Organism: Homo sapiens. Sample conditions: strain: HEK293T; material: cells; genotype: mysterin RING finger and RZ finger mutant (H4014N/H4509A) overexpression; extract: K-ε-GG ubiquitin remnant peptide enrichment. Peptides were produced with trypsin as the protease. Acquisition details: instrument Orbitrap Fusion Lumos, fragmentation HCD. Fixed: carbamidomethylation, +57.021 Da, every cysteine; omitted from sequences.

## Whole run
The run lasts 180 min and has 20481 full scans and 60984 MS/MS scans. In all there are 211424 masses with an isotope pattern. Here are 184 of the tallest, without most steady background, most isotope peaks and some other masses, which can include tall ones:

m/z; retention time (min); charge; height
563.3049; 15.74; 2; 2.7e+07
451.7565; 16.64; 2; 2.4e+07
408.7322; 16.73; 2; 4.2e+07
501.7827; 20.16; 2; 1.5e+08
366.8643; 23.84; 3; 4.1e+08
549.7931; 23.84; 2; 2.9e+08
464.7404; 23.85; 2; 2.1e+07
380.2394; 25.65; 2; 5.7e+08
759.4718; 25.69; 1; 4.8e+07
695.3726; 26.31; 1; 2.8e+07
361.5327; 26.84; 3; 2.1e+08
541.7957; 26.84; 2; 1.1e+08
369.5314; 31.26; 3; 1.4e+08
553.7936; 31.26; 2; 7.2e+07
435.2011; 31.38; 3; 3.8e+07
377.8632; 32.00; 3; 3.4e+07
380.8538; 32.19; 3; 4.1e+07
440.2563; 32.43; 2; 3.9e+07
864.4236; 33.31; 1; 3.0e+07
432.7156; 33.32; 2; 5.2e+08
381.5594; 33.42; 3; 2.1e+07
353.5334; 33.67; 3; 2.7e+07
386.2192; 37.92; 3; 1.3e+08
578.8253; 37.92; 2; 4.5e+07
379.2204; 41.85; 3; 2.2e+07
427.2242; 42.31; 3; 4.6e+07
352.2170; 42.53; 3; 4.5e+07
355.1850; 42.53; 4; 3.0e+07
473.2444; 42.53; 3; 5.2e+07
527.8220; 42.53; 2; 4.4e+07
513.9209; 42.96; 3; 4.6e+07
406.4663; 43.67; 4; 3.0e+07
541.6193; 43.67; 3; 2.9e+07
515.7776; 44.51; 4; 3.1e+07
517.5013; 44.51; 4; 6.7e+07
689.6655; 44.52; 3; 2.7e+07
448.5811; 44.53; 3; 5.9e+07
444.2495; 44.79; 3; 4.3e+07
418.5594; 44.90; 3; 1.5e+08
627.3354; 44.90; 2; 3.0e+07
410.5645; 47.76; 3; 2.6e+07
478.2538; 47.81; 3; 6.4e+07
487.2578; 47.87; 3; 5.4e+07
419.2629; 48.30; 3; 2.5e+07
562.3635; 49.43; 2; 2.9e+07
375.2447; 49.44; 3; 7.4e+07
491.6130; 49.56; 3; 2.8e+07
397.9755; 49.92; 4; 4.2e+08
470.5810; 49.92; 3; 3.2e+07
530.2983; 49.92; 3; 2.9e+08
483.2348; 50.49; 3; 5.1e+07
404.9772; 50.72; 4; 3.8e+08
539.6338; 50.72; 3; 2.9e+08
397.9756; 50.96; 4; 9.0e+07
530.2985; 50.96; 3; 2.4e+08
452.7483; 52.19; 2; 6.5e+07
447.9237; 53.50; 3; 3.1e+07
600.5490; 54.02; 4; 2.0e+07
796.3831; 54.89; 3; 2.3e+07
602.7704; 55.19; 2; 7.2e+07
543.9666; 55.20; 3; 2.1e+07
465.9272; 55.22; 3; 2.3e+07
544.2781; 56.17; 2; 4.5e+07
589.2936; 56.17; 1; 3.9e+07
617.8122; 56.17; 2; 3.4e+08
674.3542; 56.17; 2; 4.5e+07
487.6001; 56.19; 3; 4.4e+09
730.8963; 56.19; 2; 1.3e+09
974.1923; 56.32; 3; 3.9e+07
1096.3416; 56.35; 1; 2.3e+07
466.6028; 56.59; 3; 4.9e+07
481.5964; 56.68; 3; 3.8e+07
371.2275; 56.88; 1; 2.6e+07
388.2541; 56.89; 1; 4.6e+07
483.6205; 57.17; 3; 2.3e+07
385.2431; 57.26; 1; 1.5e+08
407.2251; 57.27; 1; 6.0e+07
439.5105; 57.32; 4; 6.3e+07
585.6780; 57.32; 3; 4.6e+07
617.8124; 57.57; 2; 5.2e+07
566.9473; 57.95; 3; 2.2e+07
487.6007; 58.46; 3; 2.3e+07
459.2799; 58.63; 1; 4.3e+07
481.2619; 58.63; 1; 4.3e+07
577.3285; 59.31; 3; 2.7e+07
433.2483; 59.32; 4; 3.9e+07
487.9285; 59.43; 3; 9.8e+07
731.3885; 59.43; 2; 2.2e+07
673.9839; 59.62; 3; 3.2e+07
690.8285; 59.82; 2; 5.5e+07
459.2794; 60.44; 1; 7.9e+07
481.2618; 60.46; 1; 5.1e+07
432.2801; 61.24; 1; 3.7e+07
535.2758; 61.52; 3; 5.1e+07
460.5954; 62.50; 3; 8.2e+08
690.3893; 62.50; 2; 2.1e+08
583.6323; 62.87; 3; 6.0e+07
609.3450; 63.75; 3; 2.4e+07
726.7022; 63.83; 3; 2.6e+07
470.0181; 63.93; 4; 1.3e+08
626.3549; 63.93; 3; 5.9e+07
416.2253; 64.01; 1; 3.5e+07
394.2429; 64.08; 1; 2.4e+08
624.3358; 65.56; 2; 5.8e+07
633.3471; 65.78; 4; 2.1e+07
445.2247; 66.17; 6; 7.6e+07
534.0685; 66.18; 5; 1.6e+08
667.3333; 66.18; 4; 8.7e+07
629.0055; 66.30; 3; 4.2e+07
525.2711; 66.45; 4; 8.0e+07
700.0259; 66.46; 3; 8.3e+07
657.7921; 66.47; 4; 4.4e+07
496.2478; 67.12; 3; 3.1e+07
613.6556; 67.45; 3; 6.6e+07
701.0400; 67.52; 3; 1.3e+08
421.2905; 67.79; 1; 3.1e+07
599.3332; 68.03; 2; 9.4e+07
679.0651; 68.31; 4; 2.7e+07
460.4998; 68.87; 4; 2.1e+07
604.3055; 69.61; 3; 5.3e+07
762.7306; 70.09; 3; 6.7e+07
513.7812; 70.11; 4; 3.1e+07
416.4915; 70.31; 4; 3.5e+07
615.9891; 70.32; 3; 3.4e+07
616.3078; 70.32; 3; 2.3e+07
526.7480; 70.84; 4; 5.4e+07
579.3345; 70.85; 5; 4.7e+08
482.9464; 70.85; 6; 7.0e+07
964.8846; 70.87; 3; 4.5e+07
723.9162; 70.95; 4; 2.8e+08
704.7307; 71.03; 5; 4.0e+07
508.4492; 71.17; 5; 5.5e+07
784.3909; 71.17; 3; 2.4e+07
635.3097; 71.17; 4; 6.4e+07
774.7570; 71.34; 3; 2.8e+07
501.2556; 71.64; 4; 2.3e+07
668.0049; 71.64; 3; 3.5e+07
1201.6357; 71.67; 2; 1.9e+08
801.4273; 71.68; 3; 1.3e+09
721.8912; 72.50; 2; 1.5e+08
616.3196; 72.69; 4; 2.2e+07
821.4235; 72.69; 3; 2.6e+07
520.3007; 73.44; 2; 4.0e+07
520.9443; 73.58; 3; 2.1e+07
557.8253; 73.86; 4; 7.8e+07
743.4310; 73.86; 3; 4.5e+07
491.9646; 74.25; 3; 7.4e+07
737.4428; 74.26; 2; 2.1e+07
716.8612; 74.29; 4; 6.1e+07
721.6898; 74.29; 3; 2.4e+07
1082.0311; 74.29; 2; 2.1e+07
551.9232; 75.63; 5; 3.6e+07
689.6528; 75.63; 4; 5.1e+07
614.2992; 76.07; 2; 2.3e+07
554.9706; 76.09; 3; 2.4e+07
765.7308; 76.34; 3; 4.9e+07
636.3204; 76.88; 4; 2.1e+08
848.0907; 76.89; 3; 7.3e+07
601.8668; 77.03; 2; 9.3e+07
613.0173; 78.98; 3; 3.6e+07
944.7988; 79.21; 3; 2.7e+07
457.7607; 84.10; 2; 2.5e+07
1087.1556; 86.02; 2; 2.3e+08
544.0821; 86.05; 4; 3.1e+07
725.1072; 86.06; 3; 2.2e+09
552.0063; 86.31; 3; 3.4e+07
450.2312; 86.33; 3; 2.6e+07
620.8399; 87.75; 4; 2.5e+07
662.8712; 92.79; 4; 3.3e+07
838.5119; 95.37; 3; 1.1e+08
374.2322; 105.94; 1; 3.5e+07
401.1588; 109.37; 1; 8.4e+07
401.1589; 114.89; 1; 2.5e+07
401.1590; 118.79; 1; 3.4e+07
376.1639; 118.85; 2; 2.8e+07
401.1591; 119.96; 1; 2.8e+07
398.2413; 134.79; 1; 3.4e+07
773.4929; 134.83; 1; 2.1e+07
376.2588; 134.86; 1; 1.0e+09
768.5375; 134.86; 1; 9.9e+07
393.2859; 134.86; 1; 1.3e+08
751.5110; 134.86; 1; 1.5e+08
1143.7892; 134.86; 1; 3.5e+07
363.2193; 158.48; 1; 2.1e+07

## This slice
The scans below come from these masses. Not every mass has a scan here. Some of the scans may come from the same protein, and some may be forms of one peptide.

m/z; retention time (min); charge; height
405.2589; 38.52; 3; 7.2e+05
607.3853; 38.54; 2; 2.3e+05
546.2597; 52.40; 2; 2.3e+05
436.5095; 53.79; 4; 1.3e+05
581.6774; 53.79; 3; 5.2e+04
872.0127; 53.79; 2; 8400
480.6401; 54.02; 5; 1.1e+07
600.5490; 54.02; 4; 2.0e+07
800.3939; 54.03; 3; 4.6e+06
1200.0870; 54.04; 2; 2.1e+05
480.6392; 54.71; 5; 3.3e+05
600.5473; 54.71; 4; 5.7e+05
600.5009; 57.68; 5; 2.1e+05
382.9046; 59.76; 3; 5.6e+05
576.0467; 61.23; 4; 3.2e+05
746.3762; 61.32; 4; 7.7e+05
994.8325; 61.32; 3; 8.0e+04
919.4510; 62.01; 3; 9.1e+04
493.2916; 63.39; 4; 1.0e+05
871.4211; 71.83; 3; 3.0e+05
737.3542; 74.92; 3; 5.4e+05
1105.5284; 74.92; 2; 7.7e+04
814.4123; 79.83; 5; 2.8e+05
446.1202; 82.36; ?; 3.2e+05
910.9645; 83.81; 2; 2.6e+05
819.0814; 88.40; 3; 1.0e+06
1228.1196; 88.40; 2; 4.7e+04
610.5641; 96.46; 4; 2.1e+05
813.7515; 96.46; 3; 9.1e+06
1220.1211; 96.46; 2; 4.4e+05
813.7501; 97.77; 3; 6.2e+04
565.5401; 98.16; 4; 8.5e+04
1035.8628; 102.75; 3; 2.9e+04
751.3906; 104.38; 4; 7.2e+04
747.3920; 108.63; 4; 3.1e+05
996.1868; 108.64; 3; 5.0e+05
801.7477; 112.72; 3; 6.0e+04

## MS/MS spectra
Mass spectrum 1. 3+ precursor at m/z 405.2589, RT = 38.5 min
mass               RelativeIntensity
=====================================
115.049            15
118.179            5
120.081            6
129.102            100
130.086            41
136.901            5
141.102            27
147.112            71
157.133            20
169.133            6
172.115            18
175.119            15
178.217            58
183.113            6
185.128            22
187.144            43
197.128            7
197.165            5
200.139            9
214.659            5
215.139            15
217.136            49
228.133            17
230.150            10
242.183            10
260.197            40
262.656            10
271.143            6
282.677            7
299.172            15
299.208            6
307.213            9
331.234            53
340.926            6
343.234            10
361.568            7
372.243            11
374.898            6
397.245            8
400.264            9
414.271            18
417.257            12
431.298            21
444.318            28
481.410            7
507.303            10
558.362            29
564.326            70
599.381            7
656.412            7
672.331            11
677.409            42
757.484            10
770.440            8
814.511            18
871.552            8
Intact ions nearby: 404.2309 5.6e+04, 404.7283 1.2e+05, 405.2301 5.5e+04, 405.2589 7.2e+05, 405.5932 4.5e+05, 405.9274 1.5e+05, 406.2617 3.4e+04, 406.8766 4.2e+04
Peak identities: 129.102 (y1-H2O), 130.086 (y1-NH3), 147.112 (y1), 230.150 (b2), 260.197 (y2), 299.172 (internal NLA), 331.234 (y3), 343.234 (b3), 397.245 (b4-NH3), 414.271 (b4), 444.318 (y4), 558.362 (y5), 656.412 (b5)
Top candidate: KTIAK[+114.0429]NLALK [near certain, 99%]

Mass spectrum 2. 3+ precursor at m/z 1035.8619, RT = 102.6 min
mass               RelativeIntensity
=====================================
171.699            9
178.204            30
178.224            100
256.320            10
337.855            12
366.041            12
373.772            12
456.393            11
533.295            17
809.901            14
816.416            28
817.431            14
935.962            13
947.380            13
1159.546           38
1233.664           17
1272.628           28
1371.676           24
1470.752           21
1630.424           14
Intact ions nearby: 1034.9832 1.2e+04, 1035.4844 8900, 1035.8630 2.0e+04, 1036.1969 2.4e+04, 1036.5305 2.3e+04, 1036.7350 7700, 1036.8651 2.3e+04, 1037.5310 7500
Peak identities: 809.901 (b13-NH3++), 816.416 (y8), 1159.546 (y11), 1272.628 (y12), 1371.676 (y13), 1470.752 (y14)
Top candidate: FQQGK[+114.0429]DLQQYVSVVVLDEVGLAEDSPK [toss-up, 60%]

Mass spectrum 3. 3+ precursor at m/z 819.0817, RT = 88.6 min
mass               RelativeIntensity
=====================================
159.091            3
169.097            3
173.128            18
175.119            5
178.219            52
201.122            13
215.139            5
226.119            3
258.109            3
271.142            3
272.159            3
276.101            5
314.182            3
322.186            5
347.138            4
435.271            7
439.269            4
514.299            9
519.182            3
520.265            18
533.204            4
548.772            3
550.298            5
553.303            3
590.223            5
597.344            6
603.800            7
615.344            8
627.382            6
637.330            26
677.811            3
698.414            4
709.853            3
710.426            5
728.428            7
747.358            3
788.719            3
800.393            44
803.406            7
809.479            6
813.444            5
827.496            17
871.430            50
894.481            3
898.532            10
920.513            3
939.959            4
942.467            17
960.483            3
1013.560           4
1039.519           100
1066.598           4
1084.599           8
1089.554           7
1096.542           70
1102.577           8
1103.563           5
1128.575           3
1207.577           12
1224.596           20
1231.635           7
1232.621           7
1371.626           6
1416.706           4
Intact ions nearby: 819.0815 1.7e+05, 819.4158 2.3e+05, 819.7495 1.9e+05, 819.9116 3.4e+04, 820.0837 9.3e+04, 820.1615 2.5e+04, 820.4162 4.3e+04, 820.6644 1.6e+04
Peak identities: 169.097 (internal PA), 173.128 (a2), 175.119 (y1), 201.122 (b2), 215.139 (internal TI), 226.119 (internal GPA), 258.109 (internal ADA), 272.159 (b3), 276.101 (internal M[+15.9949]Q), 314.182 (internal AK[+114.0429]), 322.186 (y2), 347.138 (internal AM[+15.9949]Q), 435.271 (y3), 514.299 (b4), 520.265 (y9++), 548.772 (y10++), 550.298 (y4), 603.800 (y11-H2O++), 615.344 (b5), 637.330 (y5), 677.811 (y12-NH3++), 728.428 (b6), 800.393 (y6), 809.479 (b7-H2O), 827.496 (b7), 871.430 (y7), 898.532 (b8), 942.467 (y8), 1013.560 (b9), 1039.519 (y9), 1084.599 (b10), 1096.542 (y10), 1207.577 (y11-NH3), 1224.596 (y11), 1231.635 (b11), 1371.626 (y12), 1416.706 (b13)
Top candidate: SLAK[+114.0429]TIVADAM[+15.9949]QGPAAYSDLFR [near certain, 99%]

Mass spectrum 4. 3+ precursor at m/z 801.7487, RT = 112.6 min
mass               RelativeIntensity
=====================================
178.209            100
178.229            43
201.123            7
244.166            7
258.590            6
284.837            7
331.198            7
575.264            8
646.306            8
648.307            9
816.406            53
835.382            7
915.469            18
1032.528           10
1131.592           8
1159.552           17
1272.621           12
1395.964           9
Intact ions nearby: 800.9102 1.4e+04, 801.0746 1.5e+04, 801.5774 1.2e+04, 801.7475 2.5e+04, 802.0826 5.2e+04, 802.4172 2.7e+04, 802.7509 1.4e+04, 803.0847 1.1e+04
Peak identities: 201.123 (a2), 244.166 (y2), 331.198 (y3), 575.264 (y5), 646.306 (y6), 648.307 (b5), 816.406 (y8), 915.469 (y9), 1032.528 (b9), 1131.592 (b10), 1159.552 (y11), 1272.621 (y12)
Top candidate: DLQQYVSVVVLDEVGLAEDSPK [very likely, 90%]

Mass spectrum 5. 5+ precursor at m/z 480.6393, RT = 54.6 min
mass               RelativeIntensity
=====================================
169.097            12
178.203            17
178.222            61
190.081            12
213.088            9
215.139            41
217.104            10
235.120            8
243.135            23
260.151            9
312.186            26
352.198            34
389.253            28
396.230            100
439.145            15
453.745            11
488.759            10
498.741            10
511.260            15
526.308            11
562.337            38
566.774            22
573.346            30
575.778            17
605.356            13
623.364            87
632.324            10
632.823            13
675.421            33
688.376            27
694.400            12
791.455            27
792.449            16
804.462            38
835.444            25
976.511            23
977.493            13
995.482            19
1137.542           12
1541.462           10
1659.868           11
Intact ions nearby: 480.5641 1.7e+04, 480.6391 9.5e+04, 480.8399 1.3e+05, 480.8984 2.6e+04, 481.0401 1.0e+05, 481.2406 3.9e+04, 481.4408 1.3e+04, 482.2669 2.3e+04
Peak identities: 169.097 (internal PA), 213.088 (internal DP), 215.139 (b2), 235.120 (internal HP), 243.135 (internal LE), 312.186 (y4++), 352.198 (b3), 389.253 (y2), 396.230 (y6++), 453.745 (y7++), 488.759 (b9++), 511.260 (y8++), 526.308 (y3), 562.337 (b5), 566.774 (y9-H2O++), 575.778 (y9++), 605.356 (y4-H2O), 623.364 (y4), 632.324 (y10++), 632.823 (y10++ isotope), 675.421 (b6), 694.400 (y5), 791.455 (y6), 804.462 (b7), 976.511 (b9)
Top candidate: TLHPLLEDGCIEDDPAPHK[+114.0429]K [very likely, 95%]

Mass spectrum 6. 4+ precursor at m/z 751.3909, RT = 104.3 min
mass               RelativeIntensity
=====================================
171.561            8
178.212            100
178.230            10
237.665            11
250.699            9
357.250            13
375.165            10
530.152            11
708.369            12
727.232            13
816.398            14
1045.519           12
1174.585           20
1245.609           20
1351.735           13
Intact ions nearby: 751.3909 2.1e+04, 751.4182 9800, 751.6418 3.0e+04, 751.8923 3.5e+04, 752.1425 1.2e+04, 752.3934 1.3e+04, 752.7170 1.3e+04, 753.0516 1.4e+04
Peak identities: 357.250 (y3), 708.369 (y12++), 816.398 (b7-H2O), 1045.519 (y8), 1174.585 (y9), 1245.609 (y10)
Top candidate: DLQQYVSVVVLDEVGLAEDSPK[+114.0429]M[+15.9949]PLK [toss-up, 60%]

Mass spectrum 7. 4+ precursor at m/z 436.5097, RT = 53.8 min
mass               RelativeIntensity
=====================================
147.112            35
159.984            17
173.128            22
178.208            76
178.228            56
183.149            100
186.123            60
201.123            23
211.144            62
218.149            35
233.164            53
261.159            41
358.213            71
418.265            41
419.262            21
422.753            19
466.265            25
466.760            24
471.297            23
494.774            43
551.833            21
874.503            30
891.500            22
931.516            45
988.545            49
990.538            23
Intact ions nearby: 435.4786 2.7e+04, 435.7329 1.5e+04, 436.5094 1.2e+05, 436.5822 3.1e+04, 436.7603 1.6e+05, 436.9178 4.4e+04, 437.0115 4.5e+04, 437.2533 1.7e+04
Peak identities: 147.112 (y1), 183.149 (a2), 186.123 (internal GK), 201.123 (y2-NH3), 211.144 (b2), 218.149 (y2), 233.164 (internal LF-CO), 261.159 (internal LF), 358.213 (b3), 418.265 (y4), 471.297 (b4), 494.774 (y9++), 891.500 (y8), 988.545 (y9)
Top candidate: PLFLVGKPGSSK[+114.0429]SLAK [near certain, 98%]

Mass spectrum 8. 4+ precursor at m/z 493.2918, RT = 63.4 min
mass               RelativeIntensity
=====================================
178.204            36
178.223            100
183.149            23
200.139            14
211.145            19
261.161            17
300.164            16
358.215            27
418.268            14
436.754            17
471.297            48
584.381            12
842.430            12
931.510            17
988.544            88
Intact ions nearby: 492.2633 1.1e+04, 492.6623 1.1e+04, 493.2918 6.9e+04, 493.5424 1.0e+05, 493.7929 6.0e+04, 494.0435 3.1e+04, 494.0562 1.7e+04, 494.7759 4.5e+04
Peak identities: 183.149 (a2), 200.139 (y2-H2O), 211.145 (b2), 261.161 (internal LF), 358.215 (internal PLF), 418.268 (y4), 471.297 (b4), 584.381 (b5), 988.544 (y9)
Top candidate: IPLFLVGK[+114.0429]PGSSK[+114.0429]SLAK [toss-up, 40%]

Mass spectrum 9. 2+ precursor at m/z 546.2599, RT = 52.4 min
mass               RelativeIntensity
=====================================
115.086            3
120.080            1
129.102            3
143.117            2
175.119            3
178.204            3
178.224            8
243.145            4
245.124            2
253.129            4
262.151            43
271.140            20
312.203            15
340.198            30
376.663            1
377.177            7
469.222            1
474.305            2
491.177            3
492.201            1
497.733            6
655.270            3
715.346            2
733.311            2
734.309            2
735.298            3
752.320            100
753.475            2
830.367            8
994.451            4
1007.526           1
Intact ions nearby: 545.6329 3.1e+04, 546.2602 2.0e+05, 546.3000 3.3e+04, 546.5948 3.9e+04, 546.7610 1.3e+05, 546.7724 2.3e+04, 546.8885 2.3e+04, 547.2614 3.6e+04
Peak identities: 175.119 (y1), 245.124 (y2-NH3), 262.151 (y2), 312.203 (a2), 340.198 (b2), 376.663 (y6++), 377.177 (y3), 491.177 (internal PYDD), 492.201 (y4), 497.733 (y7++), 655.270 (y5), 715.346 (b5), 734.309 (y6-H2O), 735.298 (y6-NH3), 752.320 (y6), 830.367 (b6), 994.451 (y7)
Top candidate: PK[+114.0429]PYDDSR [near certain, 99%]

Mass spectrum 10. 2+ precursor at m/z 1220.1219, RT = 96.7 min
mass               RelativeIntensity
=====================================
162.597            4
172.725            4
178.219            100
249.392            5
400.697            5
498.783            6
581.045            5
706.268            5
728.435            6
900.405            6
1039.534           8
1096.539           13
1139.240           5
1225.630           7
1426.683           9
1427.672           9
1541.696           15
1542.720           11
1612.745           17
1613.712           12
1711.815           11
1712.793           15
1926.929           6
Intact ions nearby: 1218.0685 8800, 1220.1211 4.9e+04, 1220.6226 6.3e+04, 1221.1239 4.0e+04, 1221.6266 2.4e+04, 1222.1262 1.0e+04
Relative to scan 3, this peptide measures about 15.99 Da lighter. Shared peaks include scan 3's b6, y9 and y10.
Peak identities: 728.435 (b6), 1039.534 (y9), 1096.539 (y10), 1426.683 (y13), 1541.696 (y14), 1612.745 (y15), 1711.815 (y16)
Top candidate: SLAK[+114.0429]TIVADAMQGPAAYSDLFR [very likely, 90%]

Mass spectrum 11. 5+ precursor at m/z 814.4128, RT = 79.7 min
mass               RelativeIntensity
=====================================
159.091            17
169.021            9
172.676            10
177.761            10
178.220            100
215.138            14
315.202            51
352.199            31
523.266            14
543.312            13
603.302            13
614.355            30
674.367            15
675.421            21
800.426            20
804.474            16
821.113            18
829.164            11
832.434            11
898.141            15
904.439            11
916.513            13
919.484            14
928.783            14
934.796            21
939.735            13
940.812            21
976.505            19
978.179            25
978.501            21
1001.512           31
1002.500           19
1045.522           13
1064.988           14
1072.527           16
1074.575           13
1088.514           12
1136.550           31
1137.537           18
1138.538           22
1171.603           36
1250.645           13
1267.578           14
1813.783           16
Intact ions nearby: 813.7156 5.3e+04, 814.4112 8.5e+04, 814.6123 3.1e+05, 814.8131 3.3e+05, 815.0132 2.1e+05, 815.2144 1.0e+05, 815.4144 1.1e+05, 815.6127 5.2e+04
Peak identities: 159.091 (immonium W), 215.138 (b2), 315.202 (y3), 352.199 (b3), 543.312 (y5), 614.355 (y6), 675.421 (b6), 800.426 (y7), 804.474 (b7), 919.484 (b8), 976.505 (b9), 978.179 (y25+++), 1001.512 (y9), 1136.550 (b10), 1171.603 (y11)
Top candidate: TLHPLLEDGCIEDDPAPHK[+114.0429]K[+114.0429]VGFVGISNWALDPAK [long shot, 30%]

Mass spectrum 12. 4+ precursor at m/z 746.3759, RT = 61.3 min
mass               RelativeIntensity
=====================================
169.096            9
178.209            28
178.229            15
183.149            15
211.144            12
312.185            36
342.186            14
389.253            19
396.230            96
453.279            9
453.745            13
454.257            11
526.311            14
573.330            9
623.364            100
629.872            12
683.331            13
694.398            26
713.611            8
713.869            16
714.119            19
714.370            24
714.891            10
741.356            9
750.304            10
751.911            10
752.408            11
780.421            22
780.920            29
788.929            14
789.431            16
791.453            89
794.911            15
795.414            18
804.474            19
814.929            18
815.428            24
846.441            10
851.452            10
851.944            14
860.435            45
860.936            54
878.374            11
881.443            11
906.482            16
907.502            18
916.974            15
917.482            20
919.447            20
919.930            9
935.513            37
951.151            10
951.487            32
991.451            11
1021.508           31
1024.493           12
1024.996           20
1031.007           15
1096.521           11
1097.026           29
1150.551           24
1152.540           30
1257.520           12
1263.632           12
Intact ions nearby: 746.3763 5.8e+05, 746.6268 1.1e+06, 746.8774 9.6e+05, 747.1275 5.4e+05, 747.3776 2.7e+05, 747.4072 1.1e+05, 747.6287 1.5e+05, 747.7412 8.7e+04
Peak identities: no assignments
Top candidate: no reliable match

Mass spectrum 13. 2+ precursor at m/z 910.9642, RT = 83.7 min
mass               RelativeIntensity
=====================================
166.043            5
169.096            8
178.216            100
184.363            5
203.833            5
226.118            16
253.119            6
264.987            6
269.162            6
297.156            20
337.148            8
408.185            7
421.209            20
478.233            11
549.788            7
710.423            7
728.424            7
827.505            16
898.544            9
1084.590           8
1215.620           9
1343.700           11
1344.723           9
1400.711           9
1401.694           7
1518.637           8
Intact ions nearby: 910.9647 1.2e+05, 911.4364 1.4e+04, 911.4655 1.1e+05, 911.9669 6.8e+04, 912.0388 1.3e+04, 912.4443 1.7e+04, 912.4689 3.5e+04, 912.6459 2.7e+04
Relative to scan 10, the neutral mass is about 618.32 Da lighter. Shared peaks include that scan's b6. Moved by the same mass: scan 10's y9 to 421.209 (y4 here), y10 to 478.233 (y5 here).
Peak identities: 226.118 (internal GPA), 253.119 (y2), 297.156 (internal GPAA), 421.209 (y4), 478.233 (y5), 710.423 (b6-H2O), 728.424 (b6), 827.505 (b7), 898.544 (b8), 1084.590 (b10), 1215.620 (b11), 1343.700 (b12), 1400.711 (b13)
Top candidate: SLAK[+114.0429]TIVADAMQGPAAY [near certain, 99%]

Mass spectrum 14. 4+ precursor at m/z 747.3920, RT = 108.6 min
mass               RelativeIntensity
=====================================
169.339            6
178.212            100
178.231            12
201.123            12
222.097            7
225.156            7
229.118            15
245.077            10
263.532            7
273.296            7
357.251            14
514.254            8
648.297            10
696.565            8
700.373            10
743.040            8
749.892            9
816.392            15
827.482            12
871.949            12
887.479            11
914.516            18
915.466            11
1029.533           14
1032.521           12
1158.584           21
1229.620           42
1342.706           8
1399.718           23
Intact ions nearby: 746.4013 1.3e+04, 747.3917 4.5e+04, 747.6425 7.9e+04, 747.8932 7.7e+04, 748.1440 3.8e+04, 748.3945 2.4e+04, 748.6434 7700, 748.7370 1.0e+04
Against scan 4, this peptide measures about 583.31 Da heavier. Recurring here: that scan's b5 and b9. Shifted by that mass: scan 4's y2 to 827.482 (y6 here), y3 to 914.516 (y7 here), y5 to 1158.584 (y9 here), y6 to 1229.620 (y10 here), y8 to 1399.718 (y12 here).
Peak identities: 201.123 (a2), 229.118 (b2), 245.077 (internal DE), 357.251 (y3), 648.297 (b5), 700.373 (y12++), 749.892 (y13++), 816.392 (b7-H2O), 827.482 (y6), 871.949 (y15++), 914.516 (y7), 915.466 (b8-H2O), 1029.533 (y8), 1032.521 (b9), 1158.584 (y9), 1229.620 (y10), 1342.706 (y11), 1399.718 (y12)
Top candidate: DLQQYVSVVVLDEVGLAEDSPK[+114.0429]MPLK [near certain, 99%]

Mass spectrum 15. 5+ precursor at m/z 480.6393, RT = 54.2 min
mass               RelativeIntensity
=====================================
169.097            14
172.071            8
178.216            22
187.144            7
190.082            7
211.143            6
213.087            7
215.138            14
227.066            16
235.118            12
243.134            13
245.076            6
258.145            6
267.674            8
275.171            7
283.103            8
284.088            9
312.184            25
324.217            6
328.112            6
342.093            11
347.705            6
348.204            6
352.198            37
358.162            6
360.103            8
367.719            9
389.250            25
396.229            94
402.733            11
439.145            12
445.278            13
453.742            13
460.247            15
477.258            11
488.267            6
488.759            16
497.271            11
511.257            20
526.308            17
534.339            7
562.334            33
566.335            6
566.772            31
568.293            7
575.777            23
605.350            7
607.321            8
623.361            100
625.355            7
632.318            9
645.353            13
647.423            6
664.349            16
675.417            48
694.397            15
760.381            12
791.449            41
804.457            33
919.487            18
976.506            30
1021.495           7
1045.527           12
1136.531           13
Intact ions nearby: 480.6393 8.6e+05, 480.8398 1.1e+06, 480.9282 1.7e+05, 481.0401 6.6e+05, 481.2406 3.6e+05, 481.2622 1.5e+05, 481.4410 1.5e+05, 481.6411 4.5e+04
The same precursor as scan 5 and at about the same time. Shared peaks include scan 5's y4++, y5, y6, y6++, y7++, y8++, y9++ and y10++.
Peak identities: 169.097 (internal PA), 187.144 (a2), 211.143 (internal PL), 213.087 (internal DP), 215.138 (b2), 227.066 (internal ED-H2O), 235.118 (internal HP), 243.134 (internal LE), 245.076 (internal ED), 312.184 (y4++), 328.112 (internal DDP), 342.093 (internal EDD-H2O), 347.705 (y5++), 348.204 (internal LHP), 352.198 (b3), 358.162 (internal LED), 360.103 (internal EDD), 389.250 (y2), 396.229 (y6++), 402.733 (b7++), 453.742 (y7++), 460.247 (b8++), 477.258 (internal PHK[+114.0429]), 488.759 (b9++), 511.257 (y8++), 526.308 (y3), 534.339 (a5), 562.334 (b5), 566.772 (y9-H2O++), 568.293 (internal PLLED), 575.777 (y9++), 605.350 (y4-H2O), 623.361 (y4), 632.318 (y10++), 647.423 (a6), 675.417 (b6), 694.397 (y5), 791.449 (y6), 804.457 (b7), 919.487 (b8), 976.506 (b9), 1021.495 (y8), 1136.531 (b10)
Top candidate: TLHPLLEDGCIEDDPAPHK[+114.0429]K [very likely, 90%]; TLHPLLEDGCIEDDPAPHKK[+114.0429] [long shot, 10%]
The peaks do not settle the modification site.

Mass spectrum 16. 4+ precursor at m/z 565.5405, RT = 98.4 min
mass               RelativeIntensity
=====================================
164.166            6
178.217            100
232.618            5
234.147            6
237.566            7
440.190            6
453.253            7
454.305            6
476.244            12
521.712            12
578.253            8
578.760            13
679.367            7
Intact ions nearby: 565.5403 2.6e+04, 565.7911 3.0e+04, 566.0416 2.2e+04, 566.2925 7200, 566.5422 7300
Peak identities: 234.147 (y2), 521.712 (b8++), 578.253 (b9++), 679.367 (y6)
Top candidate: WFHEHSAM[+15.9949]LLAQLNAFLSK [toss-up, 60%]

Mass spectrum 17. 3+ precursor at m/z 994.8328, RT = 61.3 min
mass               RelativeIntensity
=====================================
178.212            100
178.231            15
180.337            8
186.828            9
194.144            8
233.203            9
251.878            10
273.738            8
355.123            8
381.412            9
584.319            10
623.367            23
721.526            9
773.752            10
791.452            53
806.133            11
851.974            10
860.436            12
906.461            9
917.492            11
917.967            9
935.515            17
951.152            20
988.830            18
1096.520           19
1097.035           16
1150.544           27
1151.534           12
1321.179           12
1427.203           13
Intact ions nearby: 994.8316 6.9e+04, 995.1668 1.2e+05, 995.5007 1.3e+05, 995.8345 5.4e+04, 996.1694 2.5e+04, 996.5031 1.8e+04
Peak identities: 584.319 (b4), 623.367 (y4), 791.452 (y6), 860.436 (b14++), 917.492 (b7-H2O), 935.515 (b7), 951.152 (y23+++), 988.830 (parent-H2O+++), 1096.520 (b18++), 1150.544 (y9), 1321.179 (y21++)
Top candidate: MPLK[+114.0429]TLHPLLEDGCIEDDPAPHK[+114.0429]K [long shot, 25%]

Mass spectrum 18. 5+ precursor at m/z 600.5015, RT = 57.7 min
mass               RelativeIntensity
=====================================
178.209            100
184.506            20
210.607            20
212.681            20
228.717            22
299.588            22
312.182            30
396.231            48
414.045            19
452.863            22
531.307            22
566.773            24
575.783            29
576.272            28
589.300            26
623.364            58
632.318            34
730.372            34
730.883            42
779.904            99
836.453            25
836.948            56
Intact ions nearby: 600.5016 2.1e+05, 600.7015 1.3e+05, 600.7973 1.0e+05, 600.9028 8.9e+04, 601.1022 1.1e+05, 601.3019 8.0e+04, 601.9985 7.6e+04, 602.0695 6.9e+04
Peak identities: 312.182 (y4++), 396.231 (y6++), 566.773 (y9-H2O++), 575.783 (y9++), 623.364 (y4), 632.318 (y10++), 779.904 (b13-NH3++)
Top candidate: M[+15.9949]PLK[+114.0429]TLHPLLEDGCIEDDPAPHK[+114.0429]K [long shot, 25%]; M[+15.9949]PLK[+114.0429]TLHPLLEDGCIEDDPAPHKK[+114.0429] [long shot, 10%]
The peaks do not settle the modification site.

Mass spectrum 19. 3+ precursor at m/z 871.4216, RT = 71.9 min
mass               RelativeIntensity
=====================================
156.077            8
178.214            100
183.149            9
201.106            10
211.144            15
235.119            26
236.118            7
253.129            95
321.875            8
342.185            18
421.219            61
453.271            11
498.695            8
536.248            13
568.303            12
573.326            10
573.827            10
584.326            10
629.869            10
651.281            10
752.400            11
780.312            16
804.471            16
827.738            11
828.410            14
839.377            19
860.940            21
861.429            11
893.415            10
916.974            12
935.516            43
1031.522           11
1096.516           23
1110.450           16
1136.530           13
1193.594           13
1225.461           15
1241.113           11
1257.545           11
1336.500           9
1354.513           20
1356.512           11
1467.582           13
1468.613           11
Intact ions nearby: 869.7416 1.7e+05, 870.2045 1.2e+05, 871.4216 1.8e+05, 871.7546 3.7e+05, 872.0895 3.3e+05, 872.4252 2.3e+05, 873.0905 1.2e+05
Peak identities: 156.077 (y1), 183.149 (internal PL-CO), 201.106 (a2), 211.144 (internal PL), 235.119 (y2-H2O), 253.129 (y2), 342.185 (b3), 421.219 (y4), 453.271 (internal PLLE), 536.248 (y5), 573.326 (b9++), 573.827 (b9++ isotope), 584.326 (b4), 629.869 (b10++), 651.281 (y6), 780.312 (y7), 804.471 (internal PLK[+114.0429]TLH), 827.738 (y21+++), 839.377 (y15++), 893.415 (y8), 916.974 (b15++), 935.516 (b7), 1096.516 (b18++), 1110.450 (y10), 1136.530 (b19-NH3++), 1225.461 (y11), 1241.113 (y21++), 1336.500 (y12-H2O), 1354.513 (y12), 1467.582 (y13)
Top candidate: MPLK[+114.0429]TLHPLLEDGCIEDDPAPH [near certain, 99%]

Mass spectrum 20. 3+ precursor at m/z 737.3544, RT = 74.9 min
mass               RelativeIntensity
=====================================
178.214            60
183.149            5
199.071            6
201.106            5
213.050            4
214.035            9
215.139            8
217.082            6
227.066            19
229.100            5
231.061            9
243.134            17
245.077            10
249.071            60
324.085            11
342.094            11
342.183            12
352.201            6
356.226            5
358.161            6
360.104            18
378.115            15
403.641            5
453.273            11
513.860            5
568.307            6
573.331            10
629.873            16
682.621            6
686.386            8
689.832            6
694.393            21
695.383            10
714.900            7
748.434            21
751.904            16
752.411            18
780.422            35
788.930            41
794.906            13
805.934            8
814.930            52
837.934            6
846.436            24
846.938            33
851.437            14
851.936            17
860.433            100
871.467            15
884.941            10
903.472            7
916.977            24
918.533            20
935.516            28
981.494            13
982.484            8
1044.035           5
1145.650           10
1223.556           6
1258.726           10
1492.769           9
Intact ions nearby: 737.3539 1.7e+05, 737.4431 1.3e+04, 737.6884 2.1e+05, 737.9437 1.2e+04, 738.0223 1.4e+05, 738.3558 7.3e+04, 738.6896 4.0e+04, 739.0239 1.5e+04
Against scan 19, this peptide measures about 402.20 Da lighter. Shared peaks include that scan's b3, b7, b9++, b10++ and b15++. Moved by the same mass: that scan's y6 to 249.071 (y2 here), y7 to 378.115 (y3 here).
Peak identities: 201.106 (a2), 215.139 (internal TL), 217.082 (internal ED-CO), 227.066 (internal ED-H2O), 229.100 (b2), 231.061 (y2-H2O), 243.134 (internal LE), 245.077 (internal ED), 249.071 (y2), 342.183 (b3), 352.201 (internal TLH), 358.161 (internal LED), 360.104 (y3-H2O), 378.115 (y3), 453.273 (internal PLLE), 573.331 (b9++), 629.873 (b10++), 694.393 (b11++), 751.904 (b12++), 752.411 (b12++ isotope), 780.422 (b13++), 851.437 (b14-H2O++), 851.936 (b14-H2O++ isotope), 860.433 (b14++), 916.977 (b15++), 935.516 (b7), 981.494 (b16++), 982.484 (y16-H2O++), 1145.650 (b9), 1258.726 (b10)
Top candidate: MPLK[+114.0429]TLHPLLEDGCIEDD [near certain, 99%]

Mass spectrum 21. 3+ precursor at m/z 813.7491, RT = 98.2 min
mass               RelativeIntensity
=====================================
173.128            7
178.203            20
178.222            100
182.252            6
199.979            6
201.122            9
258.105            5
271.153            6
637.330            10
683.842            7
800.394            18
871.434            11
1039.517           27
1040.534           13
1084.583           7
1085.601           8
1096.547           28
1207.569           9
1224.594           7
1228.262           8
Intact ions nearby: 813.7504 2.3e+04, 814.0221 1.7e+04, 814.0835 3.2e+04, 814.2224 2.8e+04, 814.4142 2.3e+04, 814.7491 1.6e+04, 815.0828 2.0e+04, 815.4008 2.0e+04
Against scan 3, the neutral mass is about 16.00 Da lighter. The peaks in common include scan 3's b2, b10, y5, y6, y7, y9, y10 and y11.
Peak identities: 173.128 (a2), 201.122 (b2), 637.330 (y5), 800.394 (y6), 871.434 (y7), 1039.517 (y9), 1084.583 (b10), 1096.547 (y10), 1207.569 (y11-NH3), 1224.594 (y11)
Top candidate: SLAK[+114.0429]TIVADAMQGPAAYSDLFR [very likely, 90%]

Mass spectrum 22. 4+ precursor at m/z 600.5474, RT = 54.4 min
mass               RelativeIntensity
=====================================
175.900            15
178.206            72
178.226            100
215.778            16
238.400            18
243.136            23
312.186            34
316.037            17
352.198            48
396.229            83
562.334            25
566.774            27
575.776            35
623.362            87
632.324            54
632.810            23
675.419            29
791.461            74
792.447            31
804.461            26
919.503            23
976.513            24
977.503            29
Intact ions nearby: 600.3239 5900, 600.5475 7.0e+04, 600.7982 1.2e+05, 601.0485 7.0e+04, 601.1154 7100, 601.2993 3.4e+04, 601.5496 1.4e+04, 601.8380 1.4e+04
The same neutral mass as scan 5, in a different charge state and at about the same time. Shared peaks include scan 5's b7, b9, y4, y4++, y6, y6++, y9++ and y10++.
Peak identities: 243.136 (internal LE), 312.186 (y4++), 352.198 (b3), 396.229 (y6++), 562.334 (b5), 566.774 (y9-H2O++), 575.776 (y9++), 623.362 (y4), 632.324 (y10++), 675.419 (b6), 791.461 (y6), 804.461 (b7), 919.503 (b8), 976.513 (b9)
Top candidate: TLHPLLEDGCIEDDPAPHK[+114.0429]K [very likely, 95%]

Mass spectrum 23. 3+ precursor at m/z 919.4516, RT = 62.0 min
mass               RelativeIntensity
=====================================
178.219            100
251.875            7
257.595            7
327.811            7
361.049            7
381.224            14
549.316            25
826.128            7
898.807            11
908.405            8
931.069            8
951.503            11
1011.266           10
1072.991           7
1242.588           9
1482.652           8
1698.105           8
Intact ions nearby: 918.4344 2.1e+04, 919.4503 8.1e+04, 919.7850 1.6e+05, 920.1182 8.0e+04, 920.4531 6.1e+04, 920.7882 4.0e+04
Peak identities: 381.224 (y3), 549.316 (y5), 908.405 (y8), 951.503 (b7)
Top candidate: M[+15.9949]PLK[+114.0429]TLHPLLEDGCIEDDPAPHK [toss-up, 60%]

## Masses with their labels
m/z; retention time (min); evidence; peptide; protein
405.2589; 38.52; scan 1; KTIAK[+114.0429]NLALK; RNF213
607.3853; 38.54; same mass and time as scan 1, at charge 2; KTIAK[+114.0429]NLALK; RNF213
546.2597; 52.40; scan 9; PK[+114.0429]PYDDSR; RNF213
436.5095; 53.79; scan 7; PLFLVGKPGSSK[+114.0429]SLAK; RNF213
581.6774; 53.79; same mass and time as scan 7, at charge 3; PLFLVGKPGSSK[+114.0429]SLAK; RNF213
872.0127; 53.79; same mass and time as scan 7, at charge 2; PLFLVGKPGSSK[+114.0429]SLAK; RNF213
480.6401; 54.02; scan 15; TLHPLLEDGCIEDDPAPHK[+114.0429]K (site uncertain); RNF213
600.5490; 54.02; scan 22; TLHPLLEDGCIEDDPAPHK[+114.0429]K; RNF213
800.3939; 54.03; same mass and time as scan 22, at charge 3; TLHPLLEDGCIEDDPAPHK[+114.0429]K; RNF213
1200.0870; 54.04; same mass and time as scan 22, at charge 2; TLHPLLEDGCIEDDPAPHK[+114.0429]K; RNF213
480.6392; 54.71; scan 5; TLHPLLEDGCIEDDPAPHK[+114.0429]K; RNF213
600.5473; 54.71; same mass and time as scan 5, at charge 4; TLHPLLEDGCIEDDPAPHK[+114.0429]K; RNF213
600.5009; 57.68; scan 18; M[+15.9949]PLK[+114.0429]TLHPLLEDGCIEDDPAPHK[+114.0429]K (only a guess); RNF213, if the peptide is right
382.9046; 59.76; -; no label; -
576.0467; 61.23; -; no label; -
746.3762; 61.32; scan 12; no label; -
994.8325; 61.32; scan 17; MPLK[+114.0429]TLHPLLEDGCIEDDPAPHK[+114.0429]K (only a guess); RNF213, if the peptide is right
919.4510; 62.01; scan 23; M[+15.9949]PLK[+114.0429]TLHPLLEDGCIEDDPAPHK (uncertain); RNF213, if the peptide is right
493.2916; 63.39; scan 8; IPLFLVGK[+114.0429]PGSSK[+114.0429]SLAK (only a guess); RNF213, if the peptide is right
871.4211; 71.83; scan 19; MPLK[+114.0429]TLHPLLEDGCIEDDPAPH; RNF213
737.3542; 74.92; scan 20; MPLK[+114.0429]TLHPLLEDGCIEDD; RNF213
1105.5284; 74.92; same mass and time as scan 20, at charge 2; MPLK[+114.0429]TLHPLLEDGCIEDD; RNF213
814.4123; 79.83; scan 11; TLHPLLEDGCIEDDPAPHK[+114.0429]K[+114.0429]VGFVGISNWALDPAK (only a guess); RNF213, if the peptide is right
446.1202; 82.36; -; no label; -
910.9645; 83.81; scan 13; SLAK[+114.0429]TIVADAMQGPAAY; RNF213
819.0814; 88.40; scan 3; SLAK[+114.0429]TIVADAM[+15.9949]QGPAAYSDLFR; RNF213
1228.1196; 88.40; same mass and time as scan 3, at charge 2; SLAK[+114.0429]TIVADAM[+15.9949]QGPAAYSDLFR; RNF213
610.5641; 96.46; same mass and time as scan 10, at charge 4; SLAK[+114.0429]TIVADAMQGPAAYSDLFR; RNF213
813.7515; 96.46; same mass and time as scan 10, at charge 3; SLAK[+114.0429]TIVADAMQGPAAYSDLFR; RNF213
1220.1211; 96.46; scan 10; SLAK[+114.0429]TIVADAMQGPAAYSDLFR; RNF213
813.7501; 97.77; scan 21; SLAK[+114.0429]TIVADAMQGPAAYSDLFR; RNF213
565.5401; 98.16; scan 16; WFHEHSAM[+15.9949]LLAQLNAFLSK (uncertain); RNF213, if the peptide is right
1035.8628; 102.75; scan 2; FQQGK[+114.0429]DLQQYVSVVVLDEVGLAEDSPK (uncertain); RNF213, if the peptide is right
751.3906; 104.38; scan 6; DLQQYVSVVVLDEVGLAEDSPK[+114.0429]M[+15.9949]PLK (uncertain); RNF213, if the peptide is right
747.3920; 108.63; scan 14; DLQQYVSVVVLDEVGLAEDSPK[+114.0429]MPLK; RNF213
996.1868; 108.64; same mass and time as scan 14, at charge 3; DLQQYVSVVVLDEVGLAEDSPK[+114.0429]MPLK; RNF213
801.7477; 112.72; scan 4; DLQQYVSVVVLDEVGLAEDSPK; RNF213

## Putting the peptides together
- Scans 1, 3, 4, 5, 7, 9, 10, 13, 14, 15, 19, 20, 21 and 22: 10 peptides of E3 ubiquitin-protein ligase RNF213 (RNF213, Q63HN8). These scans cover residues 2712-2719, 2740-2749, 2764-2797 and 2833-2878 of its 5207 residues. Scans 2, 6, 8, 11, 16, 17, 18 and 23 may belong here too.